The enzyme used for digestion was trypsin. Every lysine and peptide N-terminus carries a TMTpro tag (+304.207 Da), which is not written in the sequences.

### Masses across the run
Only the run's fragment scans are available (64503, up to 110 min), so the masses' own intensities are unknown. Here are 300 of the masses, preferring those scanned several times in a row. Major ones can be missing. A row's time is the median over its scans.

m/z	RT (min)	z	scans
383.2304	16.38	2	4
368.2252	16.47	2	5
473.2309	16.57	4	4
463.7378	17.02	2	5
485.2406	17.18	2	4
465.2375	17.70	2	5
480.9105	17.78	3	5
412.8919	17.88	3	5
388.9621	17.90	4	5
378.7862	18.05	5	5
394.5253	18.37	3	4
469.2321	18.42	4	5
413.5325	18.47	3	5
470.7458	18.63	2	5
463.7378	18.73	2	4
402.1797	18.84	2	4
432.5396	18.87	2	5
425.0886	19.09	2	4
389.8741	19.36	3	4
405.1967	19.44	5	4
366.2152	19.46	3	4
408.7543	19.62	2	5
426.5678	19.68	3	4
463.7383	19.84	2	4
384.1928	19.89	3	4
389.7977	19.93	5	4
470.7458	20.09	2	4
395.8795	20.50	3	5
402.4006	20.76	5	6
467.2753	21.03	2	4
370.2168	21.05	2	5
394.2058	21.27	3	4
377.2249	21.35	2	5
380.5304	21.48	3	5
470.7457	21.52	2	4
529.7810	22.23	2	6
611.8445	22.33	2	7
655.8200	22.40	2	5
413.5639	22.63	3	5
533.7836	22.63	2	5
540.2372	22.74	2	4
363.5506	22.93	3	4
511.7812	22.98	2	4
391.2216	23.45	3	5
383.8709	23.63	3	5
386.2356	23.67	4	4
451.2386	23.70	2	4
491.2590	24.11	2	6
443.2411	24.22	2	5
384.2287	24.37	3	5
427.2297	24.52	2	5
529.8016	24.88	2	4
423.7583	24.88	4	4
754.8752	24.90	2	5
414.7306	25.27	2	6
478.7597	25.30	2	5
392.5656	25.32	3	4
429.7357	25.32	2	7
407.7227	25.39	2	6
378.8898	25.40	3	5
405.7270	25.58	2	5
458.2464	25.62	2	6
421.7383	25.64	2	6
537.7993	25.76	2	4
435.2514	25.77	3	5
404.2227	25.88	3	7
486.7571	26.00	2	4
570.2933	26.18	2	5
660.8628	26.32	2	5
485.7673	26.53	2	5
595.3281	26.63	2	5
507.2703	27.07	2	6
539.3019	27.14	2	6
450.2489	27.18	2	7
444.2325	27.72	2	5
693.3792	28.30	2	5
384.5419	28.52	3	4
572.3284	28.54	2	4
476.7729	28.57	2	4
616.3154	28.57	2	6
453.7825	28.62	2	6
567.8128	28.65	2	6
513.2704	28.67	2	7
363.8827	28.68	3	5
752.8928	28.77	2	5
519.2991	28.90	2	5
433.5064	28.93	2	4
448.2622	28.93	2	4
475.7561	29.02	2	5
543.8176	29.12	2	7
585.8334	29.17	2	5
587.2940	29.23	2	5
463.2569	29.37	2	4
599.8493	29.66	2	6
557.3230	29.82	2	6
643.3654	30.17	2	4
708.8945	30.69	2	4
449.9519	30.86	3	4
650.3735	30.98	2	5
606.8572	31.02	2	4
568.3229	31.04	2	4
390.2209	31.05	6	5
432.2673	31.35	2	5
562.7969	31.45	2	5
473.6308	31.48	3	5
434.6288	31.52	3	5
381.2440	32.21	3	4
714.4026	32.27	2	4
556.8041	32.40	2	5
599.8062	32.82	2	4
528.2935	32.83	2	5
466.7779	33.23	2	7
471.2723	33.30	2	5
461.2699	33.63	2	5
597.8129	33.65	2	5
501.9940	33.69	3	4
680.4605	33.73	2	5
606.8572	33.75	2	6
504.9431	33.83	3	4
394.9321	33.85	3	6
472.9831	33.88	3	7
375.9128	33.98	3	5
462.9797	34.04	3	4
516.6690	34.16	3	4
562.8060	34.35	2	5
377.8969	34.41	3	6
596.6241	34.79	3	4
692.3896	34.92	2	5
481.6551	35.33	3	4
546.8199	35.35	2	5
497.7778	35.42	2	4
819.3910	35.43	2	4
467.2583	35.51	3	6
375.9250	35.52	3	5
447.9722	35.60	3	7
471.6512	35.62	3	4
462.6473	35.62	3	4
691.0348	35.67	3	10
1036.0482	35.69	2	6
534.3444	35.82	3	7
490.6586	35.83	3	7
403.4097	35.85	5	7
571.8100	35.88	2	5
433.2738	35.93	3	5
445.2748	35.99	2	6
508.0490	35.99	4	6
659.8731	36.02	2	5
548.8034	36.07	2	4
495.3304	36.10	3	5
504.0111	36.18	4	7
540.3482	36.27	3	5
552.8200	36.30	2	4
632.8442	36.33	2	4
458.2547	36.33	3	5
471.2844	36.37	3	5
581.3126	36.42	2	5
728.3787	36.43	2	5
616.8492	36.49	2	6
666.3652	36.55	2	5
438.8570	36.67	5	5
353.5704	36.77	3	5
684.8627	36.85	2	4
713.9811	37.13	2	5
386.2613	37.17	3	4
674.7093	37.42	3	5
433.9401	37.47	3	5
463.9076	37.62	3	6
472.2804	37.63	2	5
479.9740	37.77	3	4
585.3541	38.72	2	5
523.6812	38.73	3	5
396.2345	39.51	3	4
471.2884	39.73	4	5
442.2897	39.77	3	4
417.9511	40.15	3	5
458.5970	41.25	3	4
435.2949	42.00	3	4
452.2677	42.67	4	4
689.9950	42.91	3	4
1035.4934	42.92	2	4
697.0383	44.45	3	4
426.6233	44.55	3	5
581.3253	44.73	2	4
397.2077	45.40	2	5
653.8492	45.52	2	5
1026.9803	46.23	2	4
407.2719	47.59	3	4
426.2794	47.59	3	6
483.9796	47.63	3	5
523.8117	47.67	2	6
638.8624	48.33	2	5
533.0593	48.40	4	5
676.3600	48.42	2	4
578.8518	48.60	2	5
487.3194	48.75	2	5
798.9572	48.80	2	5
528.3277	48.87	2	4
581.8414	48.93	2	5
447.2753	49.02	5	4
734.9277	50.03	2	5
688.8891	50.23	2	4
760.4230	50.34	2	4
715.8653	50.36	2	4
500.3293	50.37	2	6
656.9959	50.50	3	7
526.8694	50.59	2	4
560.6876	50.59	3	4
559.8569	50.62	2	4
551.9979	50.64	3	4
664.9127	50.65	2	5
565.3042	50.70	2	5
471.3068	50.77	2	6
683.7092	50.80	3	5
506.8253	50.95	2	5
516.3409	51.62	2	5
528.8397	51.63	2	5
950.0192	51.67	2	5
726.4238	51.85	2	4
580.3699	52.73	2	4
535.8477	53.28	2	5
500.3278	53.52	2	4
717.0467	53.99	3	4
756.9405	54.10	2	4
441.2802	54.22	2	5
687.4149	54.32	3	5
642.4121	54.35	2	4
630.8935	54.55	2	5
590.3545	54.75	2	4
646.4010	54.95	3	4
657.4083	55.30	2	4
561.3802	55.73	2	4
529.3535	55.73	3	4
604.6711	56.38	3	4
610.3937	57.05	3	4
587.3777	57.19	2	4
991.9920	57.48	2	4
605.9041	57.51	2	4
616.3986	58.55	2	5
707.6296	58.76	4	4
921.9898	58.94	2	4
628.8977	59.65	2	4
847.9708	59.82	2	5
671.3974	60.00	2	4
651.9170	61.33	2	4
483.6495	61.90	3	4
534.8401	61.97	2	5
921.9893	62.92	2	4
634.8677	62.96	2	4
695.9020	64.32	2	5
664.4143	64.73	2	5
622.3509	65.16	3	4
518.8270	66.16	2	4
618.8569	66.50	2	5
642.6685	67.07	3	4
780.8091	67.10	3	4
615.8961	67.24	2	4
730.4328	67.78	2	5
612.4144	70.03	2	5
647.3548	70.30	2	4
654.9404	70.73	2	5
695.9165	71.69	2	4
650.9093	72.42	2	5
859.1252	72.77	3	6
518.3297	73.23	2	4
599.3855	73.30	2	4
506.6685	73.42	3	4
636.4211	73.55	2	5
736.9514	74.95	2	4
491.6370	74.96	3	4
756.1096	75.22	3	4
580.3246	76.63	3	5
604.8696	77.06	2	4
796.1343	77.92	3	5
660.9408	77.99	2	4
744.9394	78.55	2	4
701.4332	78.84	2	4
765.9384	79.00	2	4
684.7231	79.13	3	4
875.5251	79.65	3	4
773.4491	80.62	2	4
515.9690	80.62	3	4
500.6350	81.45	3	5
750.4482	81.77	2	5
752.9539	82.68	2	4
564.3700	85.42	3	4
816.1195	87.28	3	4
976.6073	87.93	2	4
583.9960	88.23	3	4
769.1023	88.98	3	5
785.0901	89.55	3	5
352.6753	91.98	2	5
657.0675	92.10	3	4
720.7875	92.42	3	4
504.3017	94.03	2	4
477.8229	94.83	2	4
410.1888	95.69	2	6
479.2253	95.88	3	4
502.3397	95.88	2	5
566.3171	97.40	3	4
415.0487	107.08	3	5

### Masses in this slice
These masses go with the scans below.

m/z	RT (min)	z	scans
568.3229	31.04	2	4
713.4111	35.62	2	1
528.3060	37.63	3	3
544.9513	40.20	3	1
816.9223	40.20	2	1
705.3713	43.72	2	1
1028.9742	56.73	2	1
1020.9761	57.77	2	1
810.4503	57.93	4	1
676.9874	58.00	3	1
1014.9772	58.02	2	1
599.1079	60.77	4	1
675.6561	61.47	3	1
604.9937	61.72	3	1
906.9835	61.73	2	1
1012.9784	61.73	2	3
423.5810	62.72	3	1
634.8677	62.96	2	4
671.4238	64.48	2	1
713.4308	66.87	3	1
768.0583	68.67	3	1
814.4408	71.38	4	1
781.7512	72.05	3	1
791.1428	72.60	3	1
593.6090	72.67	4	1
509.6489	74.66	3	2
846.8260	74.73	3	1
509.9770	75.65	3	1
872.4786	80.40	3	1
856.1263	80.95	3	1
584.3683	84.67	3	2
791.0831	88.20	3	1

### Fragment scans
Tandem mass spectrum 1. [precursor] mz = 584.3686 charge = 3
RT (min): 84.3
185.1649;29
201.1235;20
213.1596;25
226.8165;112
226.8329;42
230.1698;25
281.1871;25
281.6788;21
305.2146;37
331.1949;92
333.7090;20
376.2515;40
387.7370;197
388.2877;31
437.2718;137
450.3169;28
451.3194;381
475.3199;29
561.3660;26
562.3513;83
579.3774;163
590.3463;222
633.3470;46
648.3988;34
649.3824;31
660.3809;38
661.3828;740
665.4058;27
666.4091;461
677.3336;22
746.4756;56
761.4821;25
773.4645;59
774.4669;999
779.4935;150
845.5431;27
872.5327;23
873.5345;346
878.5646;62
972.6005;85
Fragment ions: 451.3194 (y(1)) | 579.3774 (y(2)) | 666.4091 (y(3)) | 333.7090 (y(3)(2+)) | 779.4935 (y(4)) | 878.5646 (y(5)) | 376.2515 (b(1)) | 475.3199 (b(2)) | 590.3463 (b(3)) | 661.3828 (b(4)) | 774.4669 (b(5)) | 873.5345 (b(6)) | 972.6005 (b(7)) | 561.3660 (y(2)-H2O) | 281.6788 (y(2)-NH3(2+)) | 648.3988 (y(3)-H2O) | 649.3824 (y(3)-NH3) | 761.4821 (y(4)-H2O) | 562.3513 (a(3)) | 746.4756 (a(5)) | 845.5431 (a(6)) | 185.1649 (int. LV-CO) | 201.1235 (int. LS) | 213.1596 (int. LV) | 305.2146 (cleaved tag)
What it could be:
1. AVDALVVLSQK	0.99

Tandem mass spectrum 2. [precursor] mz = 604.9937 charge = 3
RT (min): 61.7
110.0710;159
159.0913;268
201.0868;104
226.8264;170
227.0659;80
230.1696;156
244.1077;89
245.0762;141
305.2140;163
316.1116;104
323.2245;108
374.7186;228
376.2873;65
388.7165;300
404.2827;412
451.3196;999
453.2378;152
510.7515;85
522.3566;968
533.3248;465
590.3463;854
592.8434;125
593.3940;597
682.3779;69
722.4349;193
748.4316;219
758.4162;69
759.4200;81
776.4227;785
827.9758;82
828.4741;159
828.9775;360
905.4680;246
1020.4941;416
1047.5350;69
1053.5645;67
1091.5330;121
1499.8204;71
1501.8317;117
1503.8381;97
Fragment ions: 451.3196 (y(1)) | 522.3566 (y(2)) | 593.3940 (y(3)) | 722.4349 (y(4)) | 404.2827 (b(1)) | 533.3248 (b(2)) | 590.3463 (b(3)) | 776.4227 (b(4)) | 905.4680 (b(5)) | 1020.4941 (b(6)) | 1091.5330 (b(7)) | 758.4162 (b(4)-H2O) | 376.2873 (a(1)) | 748.4316 (a(4)) | 201.0868 (int. AE) | 227.0659 (int. EN[+0.9840]-H2O) | 244.1077 (int. GW) | 245.0762 (int. EN[+0.9840]) | 316.1116 (int. EN[+0.9840]A) | 159.0913 (imm(W)) | 305.2140 (cleaved tag)
What it could be:
1. VEGWEN[+0.9840]AEAAK	0.99

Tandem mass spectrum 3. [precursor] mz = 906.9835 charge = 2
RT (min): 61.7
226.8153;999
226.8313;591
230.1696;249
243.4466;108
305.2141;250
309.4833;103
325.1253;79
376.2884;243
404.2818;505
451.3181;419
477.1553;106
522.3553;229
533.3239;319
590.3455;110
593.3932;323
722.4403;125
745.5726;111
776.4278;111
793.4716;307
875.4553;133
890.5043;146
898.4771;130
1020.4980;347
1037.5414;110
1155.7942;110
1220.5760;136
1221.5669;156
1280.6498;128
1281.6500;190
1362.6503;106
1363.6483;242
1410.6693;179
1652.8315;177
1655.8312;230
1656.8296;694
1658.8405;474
Same neutral mass as scan 2, in a different charge state and at about the same time. Recurring here: that scan's b(2), b(3), b(4), b(6), y(1), y(2), y(3) and y(4).
Fragment ions: 451.3181 (y(1)) | 522.3553 (y(2)) | 593.3932 (y(3)) | 722.4403 (y(4)) | 793.4716 (y(5)) | 1037.5414 (y(7)) | 1280.6498 (y(9)) | 404.2818 (b(1)) | 533.3239 (b(2)) | 590.3455 (b(3)) | 776.4278 (b(4)) | 1020.4980 (b(6)) | 1220.5760 (b(8)) | 1362.6503 (b(10)) | 376.2884 (a(1)) | 898.4771 (prec-NH3(2+)) | 305.2141 (cleaved tag) | 1281.6500 (y(9) 13C)
What it could be:
1. VEGWEN[+0.9840]AEAAK	0.98

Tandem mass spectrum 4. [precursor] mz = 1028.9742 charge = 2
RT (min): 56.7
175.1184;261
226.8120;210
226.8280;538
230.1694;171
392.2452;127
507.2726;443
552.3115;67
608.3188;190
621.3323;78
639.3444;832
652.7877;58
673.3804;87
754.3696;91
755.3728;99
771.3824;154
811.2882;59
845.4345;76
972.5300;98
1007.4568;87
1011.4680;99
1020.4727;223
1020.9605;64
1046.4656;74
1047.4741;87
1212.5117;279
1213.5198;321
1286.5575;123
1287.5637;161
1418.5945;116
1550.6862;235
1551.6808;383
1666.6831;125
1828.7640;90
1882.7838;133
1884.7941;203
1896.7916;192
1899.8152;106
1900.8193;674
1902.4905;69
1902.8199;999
Fragment ions: 175.1184 (y(1)) | 552.3115 (y(4)) | 639.3444 (y(5)) | 754.3696 (y(6)) | 1011.4680 (y(8)) | 1286.5575 (y(10)) | 392.2452 (b(1)) | 507.2726 (b(2)) | 608.3188 (b(3)) | 771.3824 (b(4)) | 1046.4656 (b(6)) | 1418.5945 (b(9)) | 621.3323 (y(5)-H2O) | 1212.5117 (y(9)-NH3) | 1047.4741 (b(6) 13C) | 1213.5198 (y(9)-NH3 13C) | 1287.5637 (y(10) 13C)
What it could be:
1. SDTYGW[+31.9898]QEDSTYIR	0.90

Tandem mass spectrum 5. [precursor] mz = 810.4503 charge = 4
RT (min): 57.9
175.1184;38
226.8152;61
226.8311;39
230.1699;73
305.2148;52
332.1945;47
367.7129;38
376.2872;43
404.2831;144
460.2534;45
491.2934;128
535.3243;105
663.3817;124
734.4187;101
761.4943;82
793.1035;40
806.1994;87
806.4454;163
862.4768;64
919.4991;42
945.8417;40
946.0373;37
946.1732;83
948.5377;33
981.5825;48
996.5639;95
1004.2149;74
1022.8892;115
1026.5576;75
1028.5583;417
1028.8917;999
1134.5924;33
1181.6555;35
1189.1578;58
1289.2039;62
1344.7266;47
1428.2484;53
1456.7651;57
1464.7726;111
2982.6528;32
Fragment ions: 175.1184 (y(1)) | 761.4943 (y(4)) | 981.5825 (y(6)) | 491.2934 (y(6)(2+)) | 1181.6555 (y(8)) | 1344.7266 (y(9)) | 946.0373 (y(11)(2+)) | 996.5639 (y(12)(2+)) | 1189.1578 (y(16)(2+)) | 793.1035 (y(16)(3+)) | 945.8417 (y(20)(3+)) | 404.2831 (b(1)) | 535.3243 (b(2)) | 663.3817 (b(3)) | 734.4187 (b(4)) | 862.4768 (b(5)) | 919.4991 (b(6)) | 1134.5924 (b(8)) | 376.2872 (a(1)) | 806.1994 (prec-NH3(4+)) | 305.2148 (cleaved tag) | 806.4454 (prec-NH3(4+) 13C) | 946.1732 (y(20)(3+) 13C)
What it could be:
1. VMQAQGSQLTNKYAEGYPGKR	0.99

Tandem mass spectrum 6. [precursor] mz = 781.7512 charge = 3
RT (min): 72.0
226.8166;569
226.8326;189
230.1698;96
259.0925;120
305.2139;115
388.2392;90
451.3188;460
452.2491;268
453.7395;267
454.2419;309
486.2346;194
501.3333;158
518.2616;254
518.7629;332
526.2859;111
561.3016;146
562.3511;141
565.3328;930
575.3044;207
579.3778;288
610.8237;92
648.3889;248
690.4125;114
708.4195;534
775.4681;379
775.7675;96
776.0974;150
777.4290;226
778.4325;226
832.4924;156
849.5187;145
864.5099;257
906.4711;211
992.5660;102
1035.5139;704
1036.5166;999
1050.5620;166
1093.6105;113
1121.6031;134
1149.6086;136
Fragment ions: 451.3188 (y(1)) | 579.3778 (y(2)) | 708.4195 (y(3)) | 864.5099 (y(5)) | 992.5660 (y(7)) | 1093.6105 (y(8)) | 452.2491 (b(1)) | 565.3328 (b(2)) | 775.4681 (b(4)) | 832.4924 (b(5)) | 1050.5620 (b(6)) | 1121.6031 (b(7)) | 562.3511 (y(2)-NH3) | 690.4125 (y(3)-H2O) | 501.3333 (b(2)-CH4SO) | 486.2346 (int. PLGW[+31.9898]) | 305.2139 (cleaved tag)
What it could be:
1. M[+15.9949]IPLGW[+31.9898]AETGAGVEQK	0.90

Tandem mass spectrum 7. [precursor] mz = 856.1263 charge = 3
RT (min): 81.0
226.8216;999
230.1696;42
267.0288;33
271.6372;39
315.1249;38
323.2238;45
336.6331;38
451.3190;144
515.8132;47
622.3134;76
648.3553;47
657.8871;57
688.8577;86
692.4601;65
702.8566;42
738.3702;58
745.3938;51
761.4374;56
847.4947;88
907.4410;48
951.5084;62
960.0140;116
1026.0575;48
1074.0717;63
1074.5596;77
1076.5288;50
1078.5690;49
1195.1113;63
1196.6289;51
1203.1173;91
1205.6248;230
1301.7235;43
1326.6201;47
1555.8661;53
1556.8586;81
Fragment ions: 1076.5288 (y(10)) | 1326.6201 (y(12)) | 960.0140 (y(17)(2+)) | 1074.0717 (y(19)(2+)) | 648.3553 (b(3)) | 761.4374 (b(4)) | 515.8132 (b(6)(2+)) | 1026.0575 (b(16)(2+)) | 1196.6289 (b(19)(2+)) | 951.5084 (y(17)-NH3(2+))
What it could be:
1. DLDLLRPIYSPTAAYGHFGR	0.90

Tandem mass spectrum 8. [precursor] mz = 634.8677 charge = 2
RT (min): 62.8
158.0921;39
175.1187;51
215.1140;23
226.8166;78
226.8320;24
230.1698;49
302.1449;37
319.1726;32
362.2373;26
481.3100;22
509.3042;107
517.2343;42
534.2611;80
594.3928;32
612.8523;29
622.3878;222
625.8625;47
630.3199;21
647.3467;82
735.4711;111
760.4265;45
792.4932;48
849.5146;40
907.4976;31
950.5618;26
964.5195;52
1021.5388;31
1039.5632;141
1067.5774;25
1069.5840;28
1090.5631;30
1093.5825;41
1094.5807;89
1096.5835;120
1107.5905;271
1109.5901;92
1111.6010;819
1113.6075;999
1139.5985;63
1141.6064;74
Fragment ions: 175.1187 (y(1)) | 319.1726 (y(3)) | 534.2611 (y(6)) | 647.3467 (y(7)) | 760.4265 (y(8)) | 907.4976 (y(9)) | 362.2373 (b(1)) | 509.3042 (b(2)) | 622.3878 (b(3)) | 735.4711 (b(4)) | 792.4932 (b(5)) | 849.5146 (b(6)) | 950.5618 (b(7)) | 158.0921 (y(1)-NH3) | 215.1140 (y(2)-NH3) | 302.1449 (y(3)-NH3) | 517.2343 (y(6)-NH3) | 630.3199 (y(7)-NH3) | 481.3100 (a(2)) | 594.3928 (a(3)) | 625.8625 (prec-H2O(2+))
What it could be:
1. GFLIGGTSGR	0.99

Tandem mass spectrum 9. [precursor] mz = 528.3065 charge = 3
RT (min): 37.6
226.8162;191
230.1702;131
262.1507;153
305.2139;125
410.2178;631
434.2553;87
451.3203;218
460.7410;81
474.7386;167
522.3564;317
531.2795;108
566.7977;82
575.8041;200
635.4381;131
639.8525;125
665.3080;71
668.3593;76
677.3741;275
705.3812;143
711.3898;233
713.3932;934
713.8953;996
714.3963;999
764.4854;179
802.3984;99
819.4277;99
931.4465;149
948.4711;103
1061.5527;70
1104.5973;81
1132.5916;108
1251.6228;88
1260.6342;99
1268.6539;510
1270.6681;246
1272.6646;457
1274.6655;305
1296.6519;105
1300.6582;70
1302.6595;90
Fragment ions: 451.3203 (y(1)) | 522.3564 (y(2)) | 635.4381 (y(3)) | 764.4854 (y(4)) | 434.2553 (b(1)) | 819.4277 (b(4)) | 410.2178 (b(4)(2+)) | 948.4711 (b(5)) | 474.7386 (b(5)(2+)) | 1061.5527 (b(6)) | 531.2795 (b(6)(2+)) | 1132.5916 (b(7)) | 566.7977 (b(7)(2+)) | 802.3984 (b(4)-NH3) | 931.4465 (b(5)-NH3) | 1104.5973 (a(7)) | 305.2139 (cleaved tag)
What it could be:
1. ERNDELAK	0.99

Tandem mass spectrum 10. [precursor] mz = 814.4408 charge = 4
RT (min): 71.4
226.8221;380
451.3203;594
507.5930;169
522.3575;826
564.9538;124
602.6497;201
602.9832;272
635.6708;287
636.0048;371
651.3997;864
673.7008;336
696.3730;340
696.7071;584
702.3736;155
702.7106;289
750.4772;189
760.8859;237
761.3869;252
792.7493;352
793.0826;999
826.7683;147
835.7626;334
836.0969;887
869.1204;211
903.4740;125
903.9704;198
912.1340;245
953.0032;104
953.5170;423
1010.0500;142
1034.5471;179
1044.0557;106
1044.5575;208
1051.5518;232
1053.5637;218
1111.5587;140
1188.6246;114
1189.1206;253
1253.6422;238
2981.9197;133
Fragment ions: 451.3203 (y(1)) | 522.3575 (y(2)) | 651.3997 (y(3)) | 1051.5518 (y(7)) | 760.8859 (b(11)(2+)) | 507.5930 (b(11)(3+)) | 564.9538 (b(13)(3+)) | 903.4740 (b(14)(2+)) | 602.6497 (b(14)(3+)) | 953.0032 (b(15)(2+)) | 635.6708 (b(15)(3+)) | 702.3736 (b(17)(3+)) | 1188.6246 (b(20)(2+)) | 792.7493 (b(20)(3+)) | 835.7626 (b(21)(3+)) | 1044.0557 (b(17)-H2O(2+)) | 1044.5575 (b(17)-NH3(2+)) | 602.9832 (b(14)(3+) 13C) | 636.0048 (b(15)(3+) 13C) | 702.7106 (b(17)(3+) 13C) | 761.3869 (b(11)(2+) 13C) | 836.0969 (b(21)(3+) 13C) | 903.9704 (b(14)(2+) 13C) | 1189.1206 (b(20)(2+) 13C)
What it could be:
1. ASEASRDRVEDATLVLSVGDEVEAK	0.90

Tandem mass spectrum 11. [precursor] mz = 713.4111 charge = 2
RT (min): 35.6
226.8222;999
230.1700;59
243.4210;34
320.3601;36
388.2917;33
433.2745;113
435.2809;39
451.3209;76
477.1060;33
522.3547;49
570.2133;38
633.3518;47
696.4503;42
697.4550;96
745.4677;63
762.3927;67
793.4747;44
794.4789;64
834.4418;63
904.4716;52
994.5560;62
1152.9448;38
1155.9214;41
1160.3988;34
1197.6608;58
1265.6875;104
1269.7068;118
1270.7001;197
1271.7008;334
Fragment ions: 451.3209 (y(1)) | 522.3547 (y(2)) | 793.4747 (y(5)) | 433.2745 (b(1)) | 633.3518 (b(3)) | 762.3927 (b(4)) | 904.4716 (b(6))
What it could be:
1. QAEEAAAK	0.90

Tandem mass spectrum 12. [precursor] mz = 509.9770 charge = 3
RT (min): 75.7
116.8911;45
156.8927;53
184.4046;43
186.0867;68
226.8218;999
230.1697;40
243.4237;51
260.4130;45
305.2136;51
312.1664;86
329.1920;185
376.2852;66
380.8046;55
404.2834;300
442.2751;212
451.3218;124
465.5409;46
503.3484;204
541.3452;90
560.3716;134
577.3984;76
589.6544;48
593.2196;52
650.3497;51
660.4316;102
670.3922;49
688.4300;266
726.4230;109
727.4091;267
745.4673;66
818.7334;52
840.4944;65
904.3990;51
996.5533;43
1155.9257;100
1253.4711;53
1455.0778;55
Fragment ions: 329.1920 (y(3)) | 442.2751 (y(4)) | 541.3452 (y(5)) | 670.3922 (y(6)) | 727.4091 (y(7)) | 840.4944 (y(8)) | 404.2834 (b(1)) | 503.3484 (b(2)) | 560.3716 (b(3)) | 688.4300 (b(4)) | 312.1664 (y(3)-NH3) | 376.2852 (a(1)) | 660.4316 (a(4)) | 186.0867 (int. GQ) | 305.2136 (cleaved tag)
What it could be:
1. VVGQLGQ[+0.9840]VLGPR	0.98

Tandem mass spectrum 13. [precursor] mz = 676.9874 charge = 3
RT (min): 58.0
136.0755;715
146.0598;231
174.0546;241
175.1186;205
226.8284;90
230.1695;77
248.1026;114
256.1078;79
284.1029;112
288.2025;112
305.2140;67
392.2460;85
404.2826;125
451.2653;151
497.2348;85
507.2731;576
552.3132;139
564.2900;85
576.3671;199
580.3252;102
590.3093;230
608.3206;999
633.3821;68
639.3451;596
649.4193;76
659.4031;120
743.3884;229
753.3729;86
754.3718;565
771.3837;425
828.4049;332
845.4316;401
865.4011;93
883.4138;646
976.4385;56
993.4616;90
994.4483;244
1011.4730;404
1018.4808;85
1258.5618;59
Compared with scan 4, the neutral mass is about 27.99 Da lighter. Recurring here: scan 4's b(2), b(3), b(4), y(1), y(4), y(5), y(6) and y(8). Moved by the same mass: that scan's b(6) to 1018.4808, y(10) to 1258.5618.
Fragment ions: 175.1186 (y(1)) | 288.2025 (y(2)) | 451.2653 (y(3)) | 552.3132 (y(4)) | 639.3451 (y(5)) | 754.3718 (y(6)) | 883.4138 (y(7)) | 1011.4730 (y(8)) | 1258.5618 (y(10)) | 392.2460 (b(1)) | 507.2731 (b(2)) | 608.3206 (b(3)) | 771.3837 (b(4)) | 828.4049 (b(5)) | 1018.4808 (b(6)) | 865.4011 (y(7)-H2O) | 993.4616 (y(8)-H2O) | 994.4483 (y(8)-NH3) | 497.2348 (y(8)-H2O(2+)) | 590.3093 (b(3)-H2O) | 753.3729 (b(4)-H2O) | 580.3252 (a(3)) | 743.3884 (a(4)) | 248.1026 (int. GW[+3.9949]) | 136.0755 (imm(Y)) | 305.2140 (cleaved tag)
What it could be:
1. SDTYGW[+3.9949]QEDSTYIR	0.90

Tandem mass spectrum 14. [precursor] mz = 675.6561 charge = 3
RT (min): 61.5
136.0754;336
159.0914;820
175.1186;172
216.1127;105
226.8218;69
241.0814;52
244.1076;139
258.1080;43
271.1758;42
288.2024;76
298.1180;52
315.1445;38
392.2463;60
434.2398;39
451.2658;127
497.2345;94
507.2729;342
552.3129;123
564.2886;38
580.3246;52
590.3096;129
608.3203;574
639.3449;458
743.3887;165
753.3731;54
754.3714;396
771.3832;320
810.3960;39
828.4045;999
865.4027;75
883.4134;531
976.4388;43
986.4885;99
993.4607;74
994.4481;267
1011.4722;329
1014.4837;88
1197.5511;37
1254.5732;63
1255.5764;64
Compared with scan 13, this peptide measures about 3.99 Da lighter. The peaks in common include scan 13's y(1), y(2), y(3), y(4), y(5), y(6), y(7) and y(8). Moved by the same mass: scan 13's b(6) to 1014.4837, y(10) to 1254.5732.
Fragment ions: 175.1186 (y(1)) | 288.2024 (y(2)) | 451.2658 (y(3)) | 552.3129 (y(4)) | 639.3449 (y(5)) | 754.3714 (y(6)) | 883.4134 (y(7)) | 1011.4722 (y(8)) | 1197.5511 (y(9)) | 1254.5732 (y(10)) | 392.2463 (b(1)) | 507.2729 (b(2)) | 608.3203 (b(3)) | 771.3832 (b(4)) | 828.4045 (b(5)) | 1014.4837 (b(6)) | 271.1758 (y(2)-NH3) | 434.2398 (y(3)-NH3) | 865.4027 (y(7)-H2O) | 993.4607 (y(8)-H2O) | 994.4481 (y(8)-NH3) | 497.2345 (y(8)-H2O(2+)) | 590.3096 (b(3)-H2O) | 753.3731 (b(4)-H2O) | 810.3960 (b(5)-H2O) | 580.3246 (a(3)) | 743.3887 (a(4)) | 986.4885 (a(6)) | 216.1127 (int. GW-CO) | 244.1076 (int. GW) | 258.1080 (int. QE) | 315.1445 (int. WQ) | 136.0754 (imm(Y)) | 159.0914 (imm(W)) | 1255.5764 (y(10) 13C)
What it could be:
1. SDTYGWQEDSTYIR	0.99

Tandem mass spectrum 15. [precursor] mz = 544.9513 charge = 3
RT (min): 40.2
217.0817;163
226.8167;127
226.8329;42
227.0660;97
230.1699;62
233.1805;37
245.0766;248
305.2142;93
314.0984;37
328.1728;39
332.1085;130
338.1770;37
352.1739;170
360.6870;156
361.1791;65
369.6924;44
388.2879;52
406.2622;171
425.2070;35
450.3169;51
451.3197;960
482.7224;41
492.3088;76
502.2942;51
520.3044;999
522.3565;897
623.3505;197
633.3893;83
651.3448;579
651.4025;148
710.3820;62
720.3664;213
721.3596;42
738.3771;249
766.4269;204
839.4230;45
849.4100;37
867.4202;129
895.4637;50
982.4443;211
Fragment ions: 451.3197 (y(1)) | 522.3565 (y(2)) | 651.4025 (y(3)) | 766.4269 (y(4)) | 895.4637 (y(5)) | 328.1728 (y(6)(3+)) | 406.2622 (b(1)) | 520.3044 (b(2)) | 651.3448 (b(3)) | 738.3771 (b(4)) | 867.4202 (b(5)) | 982.4443 (b(6)) | 633.3893 (y(3)-H2O) | 502.2942 (b(2)-H2O) | 720.3664 (b(4)-H2O) | 849.4100 (b(5)-H2O) | 492.3088 (a(2)) | 623.3505 (a(3)) | 710.3820 (a(4)) | 839.4230 (a(5)) | 217.0817 (int. SE) | 227.0660 (int. ED-H2O) | 245.0766 (int. ED) | 314.0984 (int. SED-H2O) | 332.1085 (int. SED) | 305.2142 (cleaved tag)
What it could be:
1. TNMSEDEAK	0.99

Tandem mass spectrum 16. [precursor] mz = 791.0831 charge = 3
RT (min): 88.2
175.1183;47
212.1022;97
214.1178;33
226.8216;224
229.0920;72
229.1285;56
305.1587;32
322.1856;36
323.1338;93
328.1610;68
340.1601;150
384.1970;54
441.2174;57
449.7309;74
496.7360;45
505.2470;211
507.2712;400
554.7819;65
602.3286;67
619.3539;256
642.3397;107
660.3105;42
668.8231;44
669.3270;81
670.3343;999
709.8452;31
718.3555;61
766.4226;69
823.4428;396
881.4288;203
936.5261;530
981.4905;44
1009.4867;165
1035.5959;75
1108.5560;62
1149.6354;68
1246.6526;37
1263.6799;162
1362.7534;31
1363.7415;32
Fragment ions: 175.1183 (y(1)) | 322.1856 (y(2)) | 619.3539 (y(5)) | 766.4226 (y(6)) | 823.4428 (y(7)) | 936.5261 (y(8)) | 1035.5959 (y(9)) | 1149.6354 (y(10)) | 1263.6799 (y(11)) | 1362.7534 (y(12)) | 507.2712 (b(2)) | 670.3343 (b(3)) | 881.4288 (b(5)) | 1009.4867 (b(6)) | 1108.5560 (b(7)) | 305.1587 (y(2)-NH3) | 602.3286 (y(5)-NH3) | 1246.6526 (y(11)-NH3) | 981.4905 (y(17)-H2O(2+)) | 642.3397 (a(3)) | 212.1022 (int. PN) | 214.1178 (int. VN) | 229.0920 (int. NN) | 328.1610 (int. VNN) | 340.1601 (int. PNQ)
What it could be:
1. SDYPNQVNNVLGFPSIFR	0.99

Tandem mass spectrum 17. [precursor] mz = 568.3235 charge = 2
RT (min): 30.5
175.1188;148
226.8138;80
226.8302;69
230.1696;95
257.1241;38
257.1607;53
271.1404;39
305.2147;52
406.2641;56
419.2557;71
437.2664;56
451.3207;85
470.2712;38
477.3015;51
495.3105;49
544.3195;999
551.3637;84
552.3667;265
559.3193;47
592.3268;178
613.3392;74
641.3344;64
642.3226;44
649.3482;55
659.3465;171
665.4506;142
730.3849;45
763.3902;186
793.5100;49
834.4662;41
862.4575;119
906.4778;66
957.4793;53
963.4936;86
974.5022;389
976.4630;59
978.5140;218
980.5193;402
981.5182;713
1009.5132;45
Fragment ions: 175.1188 (y(1)) | 544.3195 (y(5)) | 659.3465 (y(6)) | 730.3849 (y(7)) | 406.2641 (b(1)) | 477.3015 (b(2)) | 592.3268 (b(3)) | 649.3482 (b(4)) | 763.3902 (b(5)) | 862.4575 (b(6)) | 257.1607 (y(2)-NH3) | 470.2712 (y(4)-NH3) | 642.3226 (y(6)-NH3) | 834.4662 (a(6)) | 559.3193 (prec-H2O(2+)) | 271.1404 (int. GNV) | 305.2147 (cleaved tag)
What it could be:
1. TAN[+0.9840]GNVVR	0.99

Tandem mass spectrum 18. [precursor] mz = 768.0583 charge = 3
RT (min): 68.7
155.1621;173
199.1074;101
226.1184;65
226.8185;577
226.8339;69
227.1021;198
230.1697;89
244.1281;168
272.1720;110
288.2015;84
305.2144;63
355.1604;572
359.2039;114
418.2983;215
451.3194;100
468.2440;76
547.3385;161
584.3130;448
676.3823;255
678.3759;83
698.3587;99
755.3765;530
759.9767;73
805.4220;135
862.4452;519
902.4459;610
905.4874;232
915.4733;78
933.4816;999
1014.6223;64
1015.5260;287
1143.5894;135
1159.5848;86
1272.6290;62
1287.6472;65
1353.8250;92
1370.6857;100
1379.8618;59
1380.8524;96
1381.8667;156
Fragment ions: 272.1720 (y(2)) | 359.2039 (y(3)) | 584.3130 (y(5)) | 698.3587 (y(6)) | 755.3765 (y(7)) | 902.4459 (y(8)) | 1015.5260 (y(9)) | 1143.5894 (y(10)) | 1272.6290 (y(11)) | 418.2983 (b(1)) | 547.3385 (b(2)) | 676.3823 (b(3)) | 805.4220 (b(4)) | 862.4452 (b(5)) | 933.4816 (b(6)) | 1159.5848 (b(8)) | 1287.6472 (b(9)) | 915.4733 (b(6)-H2O) | 905.4874 (a(6)) | 199.1074 (int. PE-CO) | 226.1184 (int. PQ) | 227.1021 (int. PE) | 355.1604 (int. PEQ) | 468.2440 (int. PEQL) | 305.2144 (cleaved tag)
What it could be:
1. IEEEGAPEQLFGNPQSPR	0.99

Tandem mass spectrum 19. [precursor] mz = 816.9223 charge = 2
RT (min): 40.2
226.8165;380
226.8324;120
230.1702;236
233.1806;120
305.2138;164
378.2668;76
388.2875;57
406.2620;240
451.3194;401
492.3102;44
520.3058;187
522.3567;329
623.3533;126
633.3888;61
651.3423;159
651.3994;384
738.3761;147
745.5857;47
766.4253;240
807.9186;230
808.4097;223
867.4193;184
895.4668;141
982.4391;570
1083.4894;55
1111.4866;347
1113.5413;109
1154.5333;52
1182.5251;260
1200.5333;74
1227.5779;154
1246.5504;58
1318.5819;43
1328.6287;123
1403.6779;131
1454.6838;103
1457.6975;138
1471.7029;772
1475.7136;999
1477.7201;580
Same neutral mass as scan 15, in a different charge state and at about the same time. The peaks in common include scan 15's b(4), b(5), b(6), y(1), y(2), y(3), y(4) and y(5).
Fragment ions: 451.3194 (y(1)) | 522.3567 (y(2)) | 651.3994 (y(3)) | 766.4253 (y(4)) | 895.4668 (y(5)) | 1113.5413 (y(7)) | 1227.5779 (y(8)) | 406.2620 (b(1)) | 520.3058 (b(2)) | 651.3423 (b(3)) | 738.3761 (b(4)) | 867.4193 (b(5)) | 982.4391 (b(6)) | 1111.4866 (b(7)) | 1182.5251 (b(8)) | 633.3888 (y(3)-H2O) | 378.2668 (a(1)) | 492.3102 (a(2)) | 623.3533 (a(3)) | 1083.4894 (a(7)) | 1154.5333 (a(8)) | 807.9186 (prec-H2O(2+)) | 808.4097 (prec-NH3(2+)) | 305.2138 (cleaved tag)
What it could be:
1. TNMSEDEAK	0.99

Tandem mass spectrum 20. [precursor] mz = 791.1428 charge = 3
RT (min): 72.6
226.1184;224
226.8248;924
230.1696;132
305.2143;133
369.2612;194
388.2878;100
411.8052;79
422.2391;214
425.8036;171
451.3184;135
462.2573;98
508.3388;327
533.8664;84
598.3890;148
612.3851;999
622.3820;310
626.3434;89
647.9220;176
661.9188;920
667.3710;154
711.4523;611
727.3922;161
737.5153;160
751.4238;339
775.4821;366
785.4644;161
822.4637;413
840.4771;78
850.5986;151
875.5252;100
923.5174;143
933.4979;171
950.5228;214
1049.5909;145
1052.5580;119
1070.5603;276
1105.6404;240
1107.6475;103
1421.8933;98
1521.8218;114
Fragment ions: 451.3184 (y(1)) | 508.3388 (y(2)) | 622.3820 (y(3)) | 751.4238 (y(4)) | 822.4637 (y(5)) | 950.5228 (y(6)) | 1049.5909 (y(7)) | 1521.8218 (y(11)) | 737.5153 (b(1)) | 369.2612 (b(1)(2+)) | 850.5986 (b(2)) | 425.8036 (b(2)(2+)) | 612.3851 (b(5)(2+)) | 661.9188 (b(6)(2+)) | 1421.8933 (b(7)) | 711.4523 (b(7)(2+)) | 775.4821 (b(8)(2+)) | 875.5252 (b(10)(2+)) | 933.4979 (y(6)-NH3) | 785.4644 (prec-NH3(3+)) | 305.2143 (cleaved tag)
What it could be:
1. KLPFEVVQAENGK	0.99

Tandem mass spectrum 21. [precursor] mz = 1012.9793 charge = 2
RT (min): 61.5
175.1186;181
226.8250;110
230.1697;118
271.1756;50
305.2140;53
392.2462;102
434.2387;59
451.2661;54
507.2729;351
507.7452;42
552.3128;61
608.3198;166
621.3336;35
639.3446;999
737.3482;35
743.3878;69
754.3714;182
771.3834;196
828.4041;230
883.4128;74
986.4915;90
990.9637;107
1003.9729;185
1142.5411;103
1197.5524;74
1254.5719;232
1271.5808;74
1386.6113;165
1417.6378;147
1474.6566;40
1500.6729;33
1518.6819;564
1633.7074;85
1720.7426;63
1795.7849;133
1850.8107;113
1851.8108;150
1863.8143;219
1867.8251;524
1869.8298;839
The same neutral mass as scan 14, in a different charge state and at about the same time. The peaks in common include that scan's y(1), y(3), y(4), y(5), y(6), y(7), y(9) and y(10).
Fragment ions: 175.1186 (y(1)) | 451.2661 (y(3)) | 552.3128 (y(4)) | 639.3446 (y(5)) | 754.3714 (y(6)) | 883.4128 (y(7)) | 1197.5524 (y(9)) | 1254.5719 (y(10)) | 1417.6378 (y(11)) | 1518.6819 (y(12)) | 1633.7074 (y(13)) | 392.2462 (b(1)) | 507.2729 (b(2)) | 608.3198 (b(3)) | 771.3834 (b(4)) | 828.4041 (b(5)) | 1142.5411 (b(7)) | 1271.5808 (b(8)) | 1386.6113 (b(9)) | 271.1756 (y(2)-NH3) | 434.2387 (y(3)-NH3) | 621.3336 (y(5)-H2O) | 737.3482 (y(6)-NH3) | 1500.6729 (y(12)-H2O) | 743.3878 (a(4)) | 1003.9729 (prec-H2O(2+)) | 305.2140 (cleaved tag)
What it could be:
1. SDTYGWQEDSTYIR	0.99

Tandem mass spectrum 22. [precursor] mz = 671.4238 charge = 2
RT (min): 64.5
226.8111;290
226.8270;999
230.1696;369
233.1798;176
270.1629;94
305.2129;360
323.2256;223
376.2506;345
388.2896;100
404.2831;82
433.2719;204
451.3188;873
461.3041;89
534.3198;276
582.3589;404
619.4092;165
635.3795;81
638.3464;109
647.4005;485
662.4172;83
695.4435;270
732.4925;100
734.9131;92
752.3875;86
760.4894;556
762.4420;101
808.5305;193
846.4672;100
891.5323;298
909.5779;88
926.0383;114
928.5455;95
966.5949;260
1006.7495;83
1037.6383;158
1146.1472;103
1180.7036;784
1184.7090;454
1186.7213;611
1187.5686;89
Fragment ions: 451.3188 (y(1)) | 582.3589 (y(2)) | 695.4435 (y(3)) | 808.5305 (y(4)) | 909.5779 (y(5)) | 966.5949 (y(6)) | 376.2506 (b(1)) | 433.2719 (b(2)) | 534.3198 (b(3)) | 647.4005 (b(4)) | 760.4894 (b(5)) | 891.5323 (b(6)) | 619.4092 (a(4)) | 732.4925 (a(5)) | 662.4172 (prec-H2O(2+)) | 305.2129 (cleaved tag)
What it could be:
1. AGTLIMK	0.99

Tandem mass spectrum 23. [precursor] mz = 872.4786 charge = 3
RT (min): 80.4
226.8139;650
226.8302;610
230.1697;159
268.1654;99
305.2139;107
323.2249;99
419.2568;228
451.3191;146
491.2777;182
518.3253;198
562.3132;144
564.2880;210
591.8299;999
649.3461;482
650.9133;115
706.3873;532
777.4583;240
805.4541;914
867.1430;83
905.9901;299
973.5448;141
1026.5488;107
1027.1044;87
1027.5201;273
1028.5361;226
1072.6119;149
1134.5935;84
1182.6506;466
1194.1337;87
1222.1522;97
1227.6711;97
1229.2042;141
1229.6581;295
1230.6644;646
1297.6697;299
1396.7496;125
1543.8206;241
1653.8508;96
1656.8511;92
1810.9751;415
Fragment ions: 564.2880 (y(5)) | 1182.6506 (y(8)) | 591.8299 (y(8)(2+)) | 1297.6697 (y(9)) | 649.3461 (y(9)(2+)) | 1396.7496 (y(10)) | 1543.8206 (y(11)) | 1810.9751 (y(14)) | 905.9901 (y(14)(2+)) | 419.2568 (b(1)) | 518.3253 (b(2)) | 706.3873 (b(4)) | 805.4541 (b(5)) | 973.5448 (b(7)) | 1072.6119 (b(8)) | 777.4583 (a(5)) | 268.1654 (int. VPA) | 305.2139 (cleaved tag)
What it could be:
1. NVMGVPAVFVN[+0.9840]GKEFGQGR	0.99

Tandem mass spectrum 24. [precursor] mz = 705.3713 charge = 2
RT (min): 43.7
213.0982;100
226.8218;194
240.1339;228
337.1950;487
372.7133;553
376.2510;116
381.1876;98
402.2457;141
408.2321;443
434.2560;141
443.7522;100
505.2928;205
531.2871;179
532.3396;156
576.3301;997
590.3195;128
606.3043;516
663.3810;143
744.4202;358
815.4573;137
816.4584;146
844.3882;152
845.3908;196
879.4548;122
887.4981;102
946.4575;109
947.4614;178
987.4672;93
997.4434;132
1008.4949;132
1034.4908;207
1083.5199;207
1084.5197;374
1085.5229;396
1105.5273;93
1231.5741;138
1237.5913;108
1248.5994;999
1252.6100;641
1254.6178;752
Fragment ions: 402.2457 (y(3)) | 531.2871 (y(4)) | 1034.4908 (y(9)) | 376.2510 (b(1)) | 532.3396 (b(3)) | 663.3810 (b(4)) | 879.4548 (b(6)) | 1008.4949 (b(7))
What it could be:
1. AGVMSEEQVR	0.90

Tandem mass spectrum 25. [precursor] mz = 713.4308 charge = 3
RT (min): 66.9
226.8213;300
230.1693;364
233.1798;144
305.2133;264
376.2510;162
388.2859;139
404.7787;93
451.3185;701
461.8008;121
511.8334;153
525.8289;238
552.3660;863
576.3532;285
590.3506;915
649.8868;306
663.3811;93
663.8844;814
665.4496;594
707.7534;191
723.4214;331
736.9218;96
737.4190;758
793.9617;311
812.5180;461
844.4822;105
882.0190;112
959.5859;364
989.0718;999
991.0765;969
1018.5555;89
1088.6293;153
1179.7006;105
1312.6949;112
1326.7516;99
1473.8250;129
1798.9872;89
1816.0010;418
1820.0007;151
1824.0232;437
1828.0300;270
Fragment ions: 451.3185 (y(1)) | 552.3660 (y(2)) | 665.4496 (y(3)) | 812.5180 (y(4)) | 959.5859 (y(5)) | 1088.6293 (y(6)) | 882.0190 (y(9)(2+)) | 376.2510 (b(1)) | 404.7787 (b(2)(2+)) | 461.8008 (b(3)(2+)) | 525.8289 (b(4)(2+)) | 1179.7006 (b(5)) | 590.3506 (b(5)(2+)) | 1326.7516 (b(6)) | 663.8844 (b(6)(2+)) | 1473.8250 (b(7)) | 737.4190 (b(7)(2+)) | 793.9617 (b(8)(2+)) | 844.4822 (b(9)(2+)) | 707.7534 (prec-NH3(3+)) | 305.2133 (cleaved tag)
What it could be:
1. AKNQEFFLTK	0.99

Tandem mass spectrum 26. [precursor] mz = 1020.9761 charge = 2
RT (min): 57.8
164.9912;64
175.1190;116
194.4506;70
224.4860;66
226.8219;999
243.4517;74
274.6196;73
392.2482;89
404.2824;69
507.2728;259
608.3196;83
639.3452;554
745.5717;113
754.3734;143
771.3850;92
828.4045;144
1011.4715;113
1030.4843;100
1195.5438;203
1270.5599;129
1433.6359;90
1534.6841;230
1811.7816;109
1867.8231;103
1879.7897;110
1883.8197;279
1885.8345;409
Compared with scan 14, the neutral mass is about 15.99 Da heavier. Shared peaks include that scan's b(2), b(3), b(4), b(5), y(1), y(5), y(6) and y(8). Shifted by that mass: that scan's b(6) to 1030.4843, y(10) to 1270.5599.
Fragment ions: 175.1190 (y(1)) | 639.3452 (y(5)) | 754.3734 (y(6)) | 1011.4715 (y(8)) | 1270.5599 (y(10)) | 1433.6359 (y(11)) | 1534.6841 (y(12)) | 392.2482 (b(1)) | 507.2728 (b(2)) | 608.3196 (b(3)) | 771.3850 (b(4)) | 828.4045 (b(5)) | 1030.4843 (b(6)) | 1195.5438 (y(9)-H2O)
What it could be:
1. SDTYGW[+15.9949]QEDSTYIR	0.90

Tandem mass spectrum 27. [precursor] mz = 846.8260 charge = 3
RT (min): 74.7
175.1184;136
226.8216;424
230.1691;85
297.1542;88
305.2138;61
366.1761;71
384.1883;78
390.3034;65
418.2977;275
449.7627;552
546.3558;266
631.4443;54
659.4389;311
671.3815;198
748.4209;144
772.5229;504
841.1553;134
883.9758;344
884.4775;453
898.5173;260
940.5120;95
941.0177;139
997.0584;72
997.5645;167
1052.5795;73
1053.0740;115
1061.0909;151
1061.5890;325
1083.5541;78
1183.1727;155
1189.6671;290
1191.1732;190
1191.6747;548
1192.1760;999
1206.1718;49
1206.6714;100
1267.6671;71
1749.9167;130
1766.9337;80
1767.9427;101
Fragment ions: 175.1184 (y(1)) | 671.3815 (y(6)) | 898.5173 (y(8)) | 449.7627 (y(8)(2+)) | 1766.9337 (y(17)) | 883.9758 (y(17)(2+)) | 940.5120 (y(18)(2+)) | 997.0584 (y(19)(2+)) | 1061.0909 (y(20)(2+)) | 418.2977 (b(1)) | 546.3558 (b(2)) | 659.4389 (b(3)) | 772.5229 (b(4)) | 1083.5541 (y(10)-NH3) | 1267.6671 (y(12)-NH3) | 1749.9167 (y(17)-NH3) | 1052.5795 (y(20)-NH3(2+)) | 390.3034 (a(1)) | 631.4443 (a(3)) | 841.1553 (prec-NH3(3+)) | 297.1542 (int. PAQ) | 384.1883 (int. PAQS) | 305.2138 (cleaved tag) | 884.4775 (y(17)(2+) 13C) | 941.0177 (y(18)(2+) 13C) | 997.5645 (y(19)(2+) 13C) | 1053.0740 (y(20)-NH3(2+) 13C) | 1061.5890 (y(20)(2+) 13C) | 1767.9427 (y(17) 13C)
What it could be:
1. LQIIPAQSVIASDARPSQAIR	0.90

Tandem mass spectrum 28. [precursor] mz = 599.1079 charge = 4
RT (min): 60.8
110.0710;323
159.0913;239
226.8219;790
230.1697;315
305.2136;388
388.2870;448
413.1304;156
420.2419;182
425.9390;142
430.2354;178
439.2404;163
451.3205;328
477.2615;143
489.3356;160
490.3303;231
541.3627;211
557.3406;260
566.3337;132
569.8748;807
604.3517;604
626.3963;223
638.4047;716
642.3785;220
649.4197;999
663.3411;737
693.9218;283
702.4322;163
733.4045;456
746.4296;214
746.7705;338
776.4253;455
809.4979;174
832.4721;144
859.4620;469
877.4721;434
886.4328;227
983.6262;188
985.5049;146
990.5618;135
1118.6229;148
Fragment ions: 451.3205 (y(1)) | 649.4197 (y(3)) | 541.3627 (y(4)(2+)) | 569.8748 (y(5)(2+)) | 638.4047 (y(6)(2+)) | 425.9390 (y(6)(3+)) | 702.4322 (y(7)(2+)) | 809.4979 (y(9)(2+)) | 420.2419 (b(1)) | 477.2615 (b(2)) | 663.3411 (b(3)) | 776.4253 (b(4)) | 877.4721 (b(5)) | 990.5618 (b(6)) | 1118.6229 (b(7)) | 693.9218 (y(7)-NH3(2+)) | 859.4620 (b(5)-H2O) | 490.3303 (int. GK) | 110.0710 (imm(H)) | 159.0913 (imm(W)) | 305.2136 (cleaved tag)
What it could be:
1. DGWLTIQHGKPTK	0.99

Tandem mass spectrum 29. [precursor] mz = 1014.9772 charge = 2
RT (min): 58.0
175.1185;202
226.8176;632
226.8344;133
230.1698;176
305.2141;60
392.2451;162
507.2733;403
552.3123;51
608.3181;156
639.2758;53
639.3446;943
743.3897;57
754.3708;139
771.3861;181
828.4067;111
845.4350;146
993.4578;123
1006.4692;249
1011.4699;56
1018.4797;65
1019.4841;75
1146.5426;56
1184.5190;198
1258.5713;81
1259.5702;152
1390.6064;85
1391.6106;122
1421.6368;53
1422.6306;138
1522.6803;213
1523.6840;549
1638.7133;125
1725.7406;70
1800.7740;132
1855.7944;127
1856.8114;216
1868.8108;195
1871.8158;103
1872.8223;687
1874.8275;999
The same neutral mass as scan 13, at another charge and at about the same time. The peaks in common include scan 13's b(5), b(6), y(1), y(4), y(5), y(6), y(8) and y(10).
Fragment ions: 175.1185 (y(1)) | 552.3123 (y(4)) | 639.3446 (y(5)) | 754.3708 (y(6)) | 1011.4699 (y(8)) | 1258.5713 (y(10)) | 1421.6368 (y(11)) | 1522.6803 (y(12)) | 392.2451 (b(1)) | 507.2733 (b(2)) | 608.3181 (b(3)) | 771.3861 (b(4)) | 828.4067 (b(5)) | 1018.4797 (b(6)) | 1146.5426 (b(7)) | 1390.6064 (b(9)) | 993.4578 (y(8)-H2O) | 1184.5190 (y(9)-NH3) | 743.3897 (a(4)) | 1006.4692 (prec-NH3(2+)) | 305.2141 (cleaved tag) | 1019.4841 (b(6) 13C) | 1391.6106 (b(9) 13C)
What it could be:
1. SDTYGW[+3.9949]QEDSTYIR	0.90

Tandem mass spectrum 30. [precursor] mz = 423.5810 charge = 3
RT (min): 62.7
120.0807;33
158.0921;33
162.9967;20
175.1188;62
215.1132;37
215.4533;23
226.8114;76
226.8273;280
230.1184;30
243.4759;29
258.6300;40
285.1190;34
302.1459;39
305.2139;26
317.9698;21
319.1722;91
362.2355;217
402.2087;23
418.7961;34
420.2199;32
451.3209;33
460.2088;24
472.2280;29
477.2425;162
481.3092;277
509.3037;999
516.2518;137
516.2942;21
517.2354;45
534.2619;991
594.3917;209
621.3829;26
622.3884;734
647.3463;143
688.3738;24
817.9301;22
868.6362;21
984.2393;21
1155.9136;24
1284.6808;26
The same neutral mass as scan 8, in a different charge state and at about the same time. Recurring here: scan 8's b(1), b(2), b(3), y(1), y(3), y(6) and y(7).
Fragment ions: 175.1188 (y(1)) | 319.1722 (y(3)) | 420.2199 (y(4)) | 477.2425 (y(5)) | 534.2619 (y(6)) | 647.3463 (y(7)) | 362.2355 (b(1)) | 509.3037 (b(2)) | 622.3884 (b(3)) | 158.0921 (y(1)-NH3) | 215.1132 (y(2)-NH3) | 302.1459 (y(3)-NH3) | 402.2087 (y(4)-H2O) | 230.1184 (y(5)-H2O(2+)) | 516.2518 (y(6)-H2O) | 517.2354 (y(6)-NH3) | 258.6300 (y(6)-H2O(2+)) | 481.3092 (a(2)) | 594.3917 (a(3)) | 120.0807 (imm(F)) | 305.2139 (cleaved tag)
What it could be:
1. GFLIGGTSGR	0.99

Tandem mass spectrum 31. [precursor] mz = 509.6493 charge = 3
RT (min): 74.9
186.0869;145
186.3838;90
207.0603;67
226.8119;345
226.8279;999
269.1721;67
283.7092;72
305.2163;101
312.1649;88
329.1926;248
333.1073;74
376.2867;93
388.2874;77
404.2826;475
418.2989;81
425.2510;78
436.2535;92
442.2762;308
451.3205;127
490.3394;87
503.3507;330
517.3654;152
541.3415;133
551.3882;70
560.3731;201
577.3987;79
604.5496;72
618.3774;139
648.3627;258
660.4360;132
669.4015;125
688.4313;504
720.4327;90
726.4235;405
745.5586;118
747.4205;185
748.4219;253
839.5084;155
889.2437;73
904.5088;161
Compared with scan 12, the neutral mass is about 0.98 Da lighter. Recurring here: scan 12's b(1), b(2), b(3), b(4), y(3), y(4) and y(5). Moved by the same mass: that scan's y(6) to 669.4015, y(7) to 726.4235, y(8) to 839.5084.
Fragment ions: 329.1926 (y(3)) | 442.2762 (y(4)) | 541.3415 (y(5)) | 669.4015 (y(6)) | 726.4235 (y(7)) | 839.5084 (y(8)) | 404.2826 (b(1)) | 503.3507 (b(2)) | 560.3731 (b(3)) | 688.4313 (b(4)) | 312.1649 (y(3)-NH3) | 425.2510 (y(4)-NH3) | 376.2867 (a(1)) | 660.4360 (a(4)) | 186.0869 (int. GQ) | 305.2163 (cleaved tag)
What it could be:
1. VVGQLGQVLGPR	0.99

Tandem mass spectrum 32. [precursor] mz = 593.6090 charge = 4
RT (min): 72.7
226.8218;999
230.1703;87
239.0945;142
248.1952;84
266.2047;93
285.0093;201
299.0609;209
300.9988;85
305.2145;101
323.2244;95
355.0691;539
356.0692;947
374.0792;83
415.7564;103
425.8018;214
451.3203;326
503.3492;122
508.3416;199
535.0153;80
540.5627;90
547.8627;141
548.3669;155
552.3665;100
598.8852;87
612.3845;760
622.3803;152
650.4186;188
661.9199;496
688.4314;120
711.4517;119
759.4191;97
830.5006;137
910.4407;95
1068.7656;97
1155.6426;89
The same neutral mass as scan 20, at another charge and at about the same time. Recurring here: that scan's b(2)(2+), b(5)(2+), b(6)(2+), b(7)(2+), y(1), y(2) and y(3).
Fragment ions: 451.3203 (y(1)) | 508.3416 (y(2)) | 622.3803 (y(3)) | 425.8018 (b(2)(2+)) | 547.8627 (b(4)(2+)) | 612.3845 (b(5)(2+)) | 661.9199 (b(6)(2+)) | 711.4517 (b(7)(2+)) | 305.2145 (cleaved tag) | 548.3669 (b(4)(2+) 13C)
What it could be:
1. KLPFEVVQAENGK	0.99

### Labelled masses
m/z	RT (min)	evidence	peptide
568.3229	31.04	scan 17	TAN[+0.9840]GNVVR
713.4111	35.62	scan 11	QAEEAAAK
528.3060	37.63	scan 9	ERNDELAK
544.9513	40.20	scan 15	TNMSEDEAK
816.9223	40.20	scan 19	TNMSEDEAK
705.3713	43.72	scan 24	AGVMSEEQVR
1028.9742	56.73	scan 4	SDTYGW[+31.9898]QEDSTYIR
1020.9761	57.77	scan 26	SDTYGW[+15.9949]QEDSTYIR
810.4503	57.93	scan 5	VMQAQGSQLTNKYAEGYPGKR
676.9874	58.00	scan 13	SDTYGW[+3.9949]QEDSTYIR
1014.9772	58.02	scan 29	SDTYGW[+3.9949]QEDSTYIR
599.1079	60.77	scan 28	DGWLTIQHGKPTK
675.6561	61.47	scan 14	SDTYGWQEDSTYIR
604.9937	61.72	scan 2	VEGWEN[+0.9840]AEAAK
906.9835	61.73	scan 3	VEGWEN[+0.9840]AEAAK
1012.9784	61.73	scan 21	SDTYGWQEDSTYIR
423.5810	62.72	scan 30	GFLIGGTSGR
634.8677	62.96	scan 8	GFLIGGTSGR
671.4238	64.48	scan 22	AGTLIMK
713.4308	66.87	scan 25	AKNQEFFLTK
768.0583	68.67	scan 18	IEEEGAPEQLFGNPQSPR
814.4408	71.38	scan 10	ASEASRDRVEDATLVLSVGDEVEAK
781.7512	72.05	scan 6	M[+15.9949]IPLGW[+31.9898]AETGAGVEQK
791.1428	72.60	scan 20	KLPFEVVQAENGK
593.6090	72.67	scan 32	KLPFEVVQAENGK
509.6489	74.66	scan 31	VVGQLGQVLGPR
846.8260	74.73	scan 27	LQIIPAQSVIASDARPSQAIR
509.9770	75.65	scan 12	VVGQLGQ[+0.9840]VLGPR
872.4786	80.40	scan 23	NVMGVPAVFVN[+0.9840]GKEFGQGR
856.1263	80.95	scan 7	DLDLLRPIYSPTAAYGHFGR
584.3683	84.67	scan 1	AVDALVVLSQK
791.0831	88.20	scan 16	SDYPNQVNNVLGFPSIFR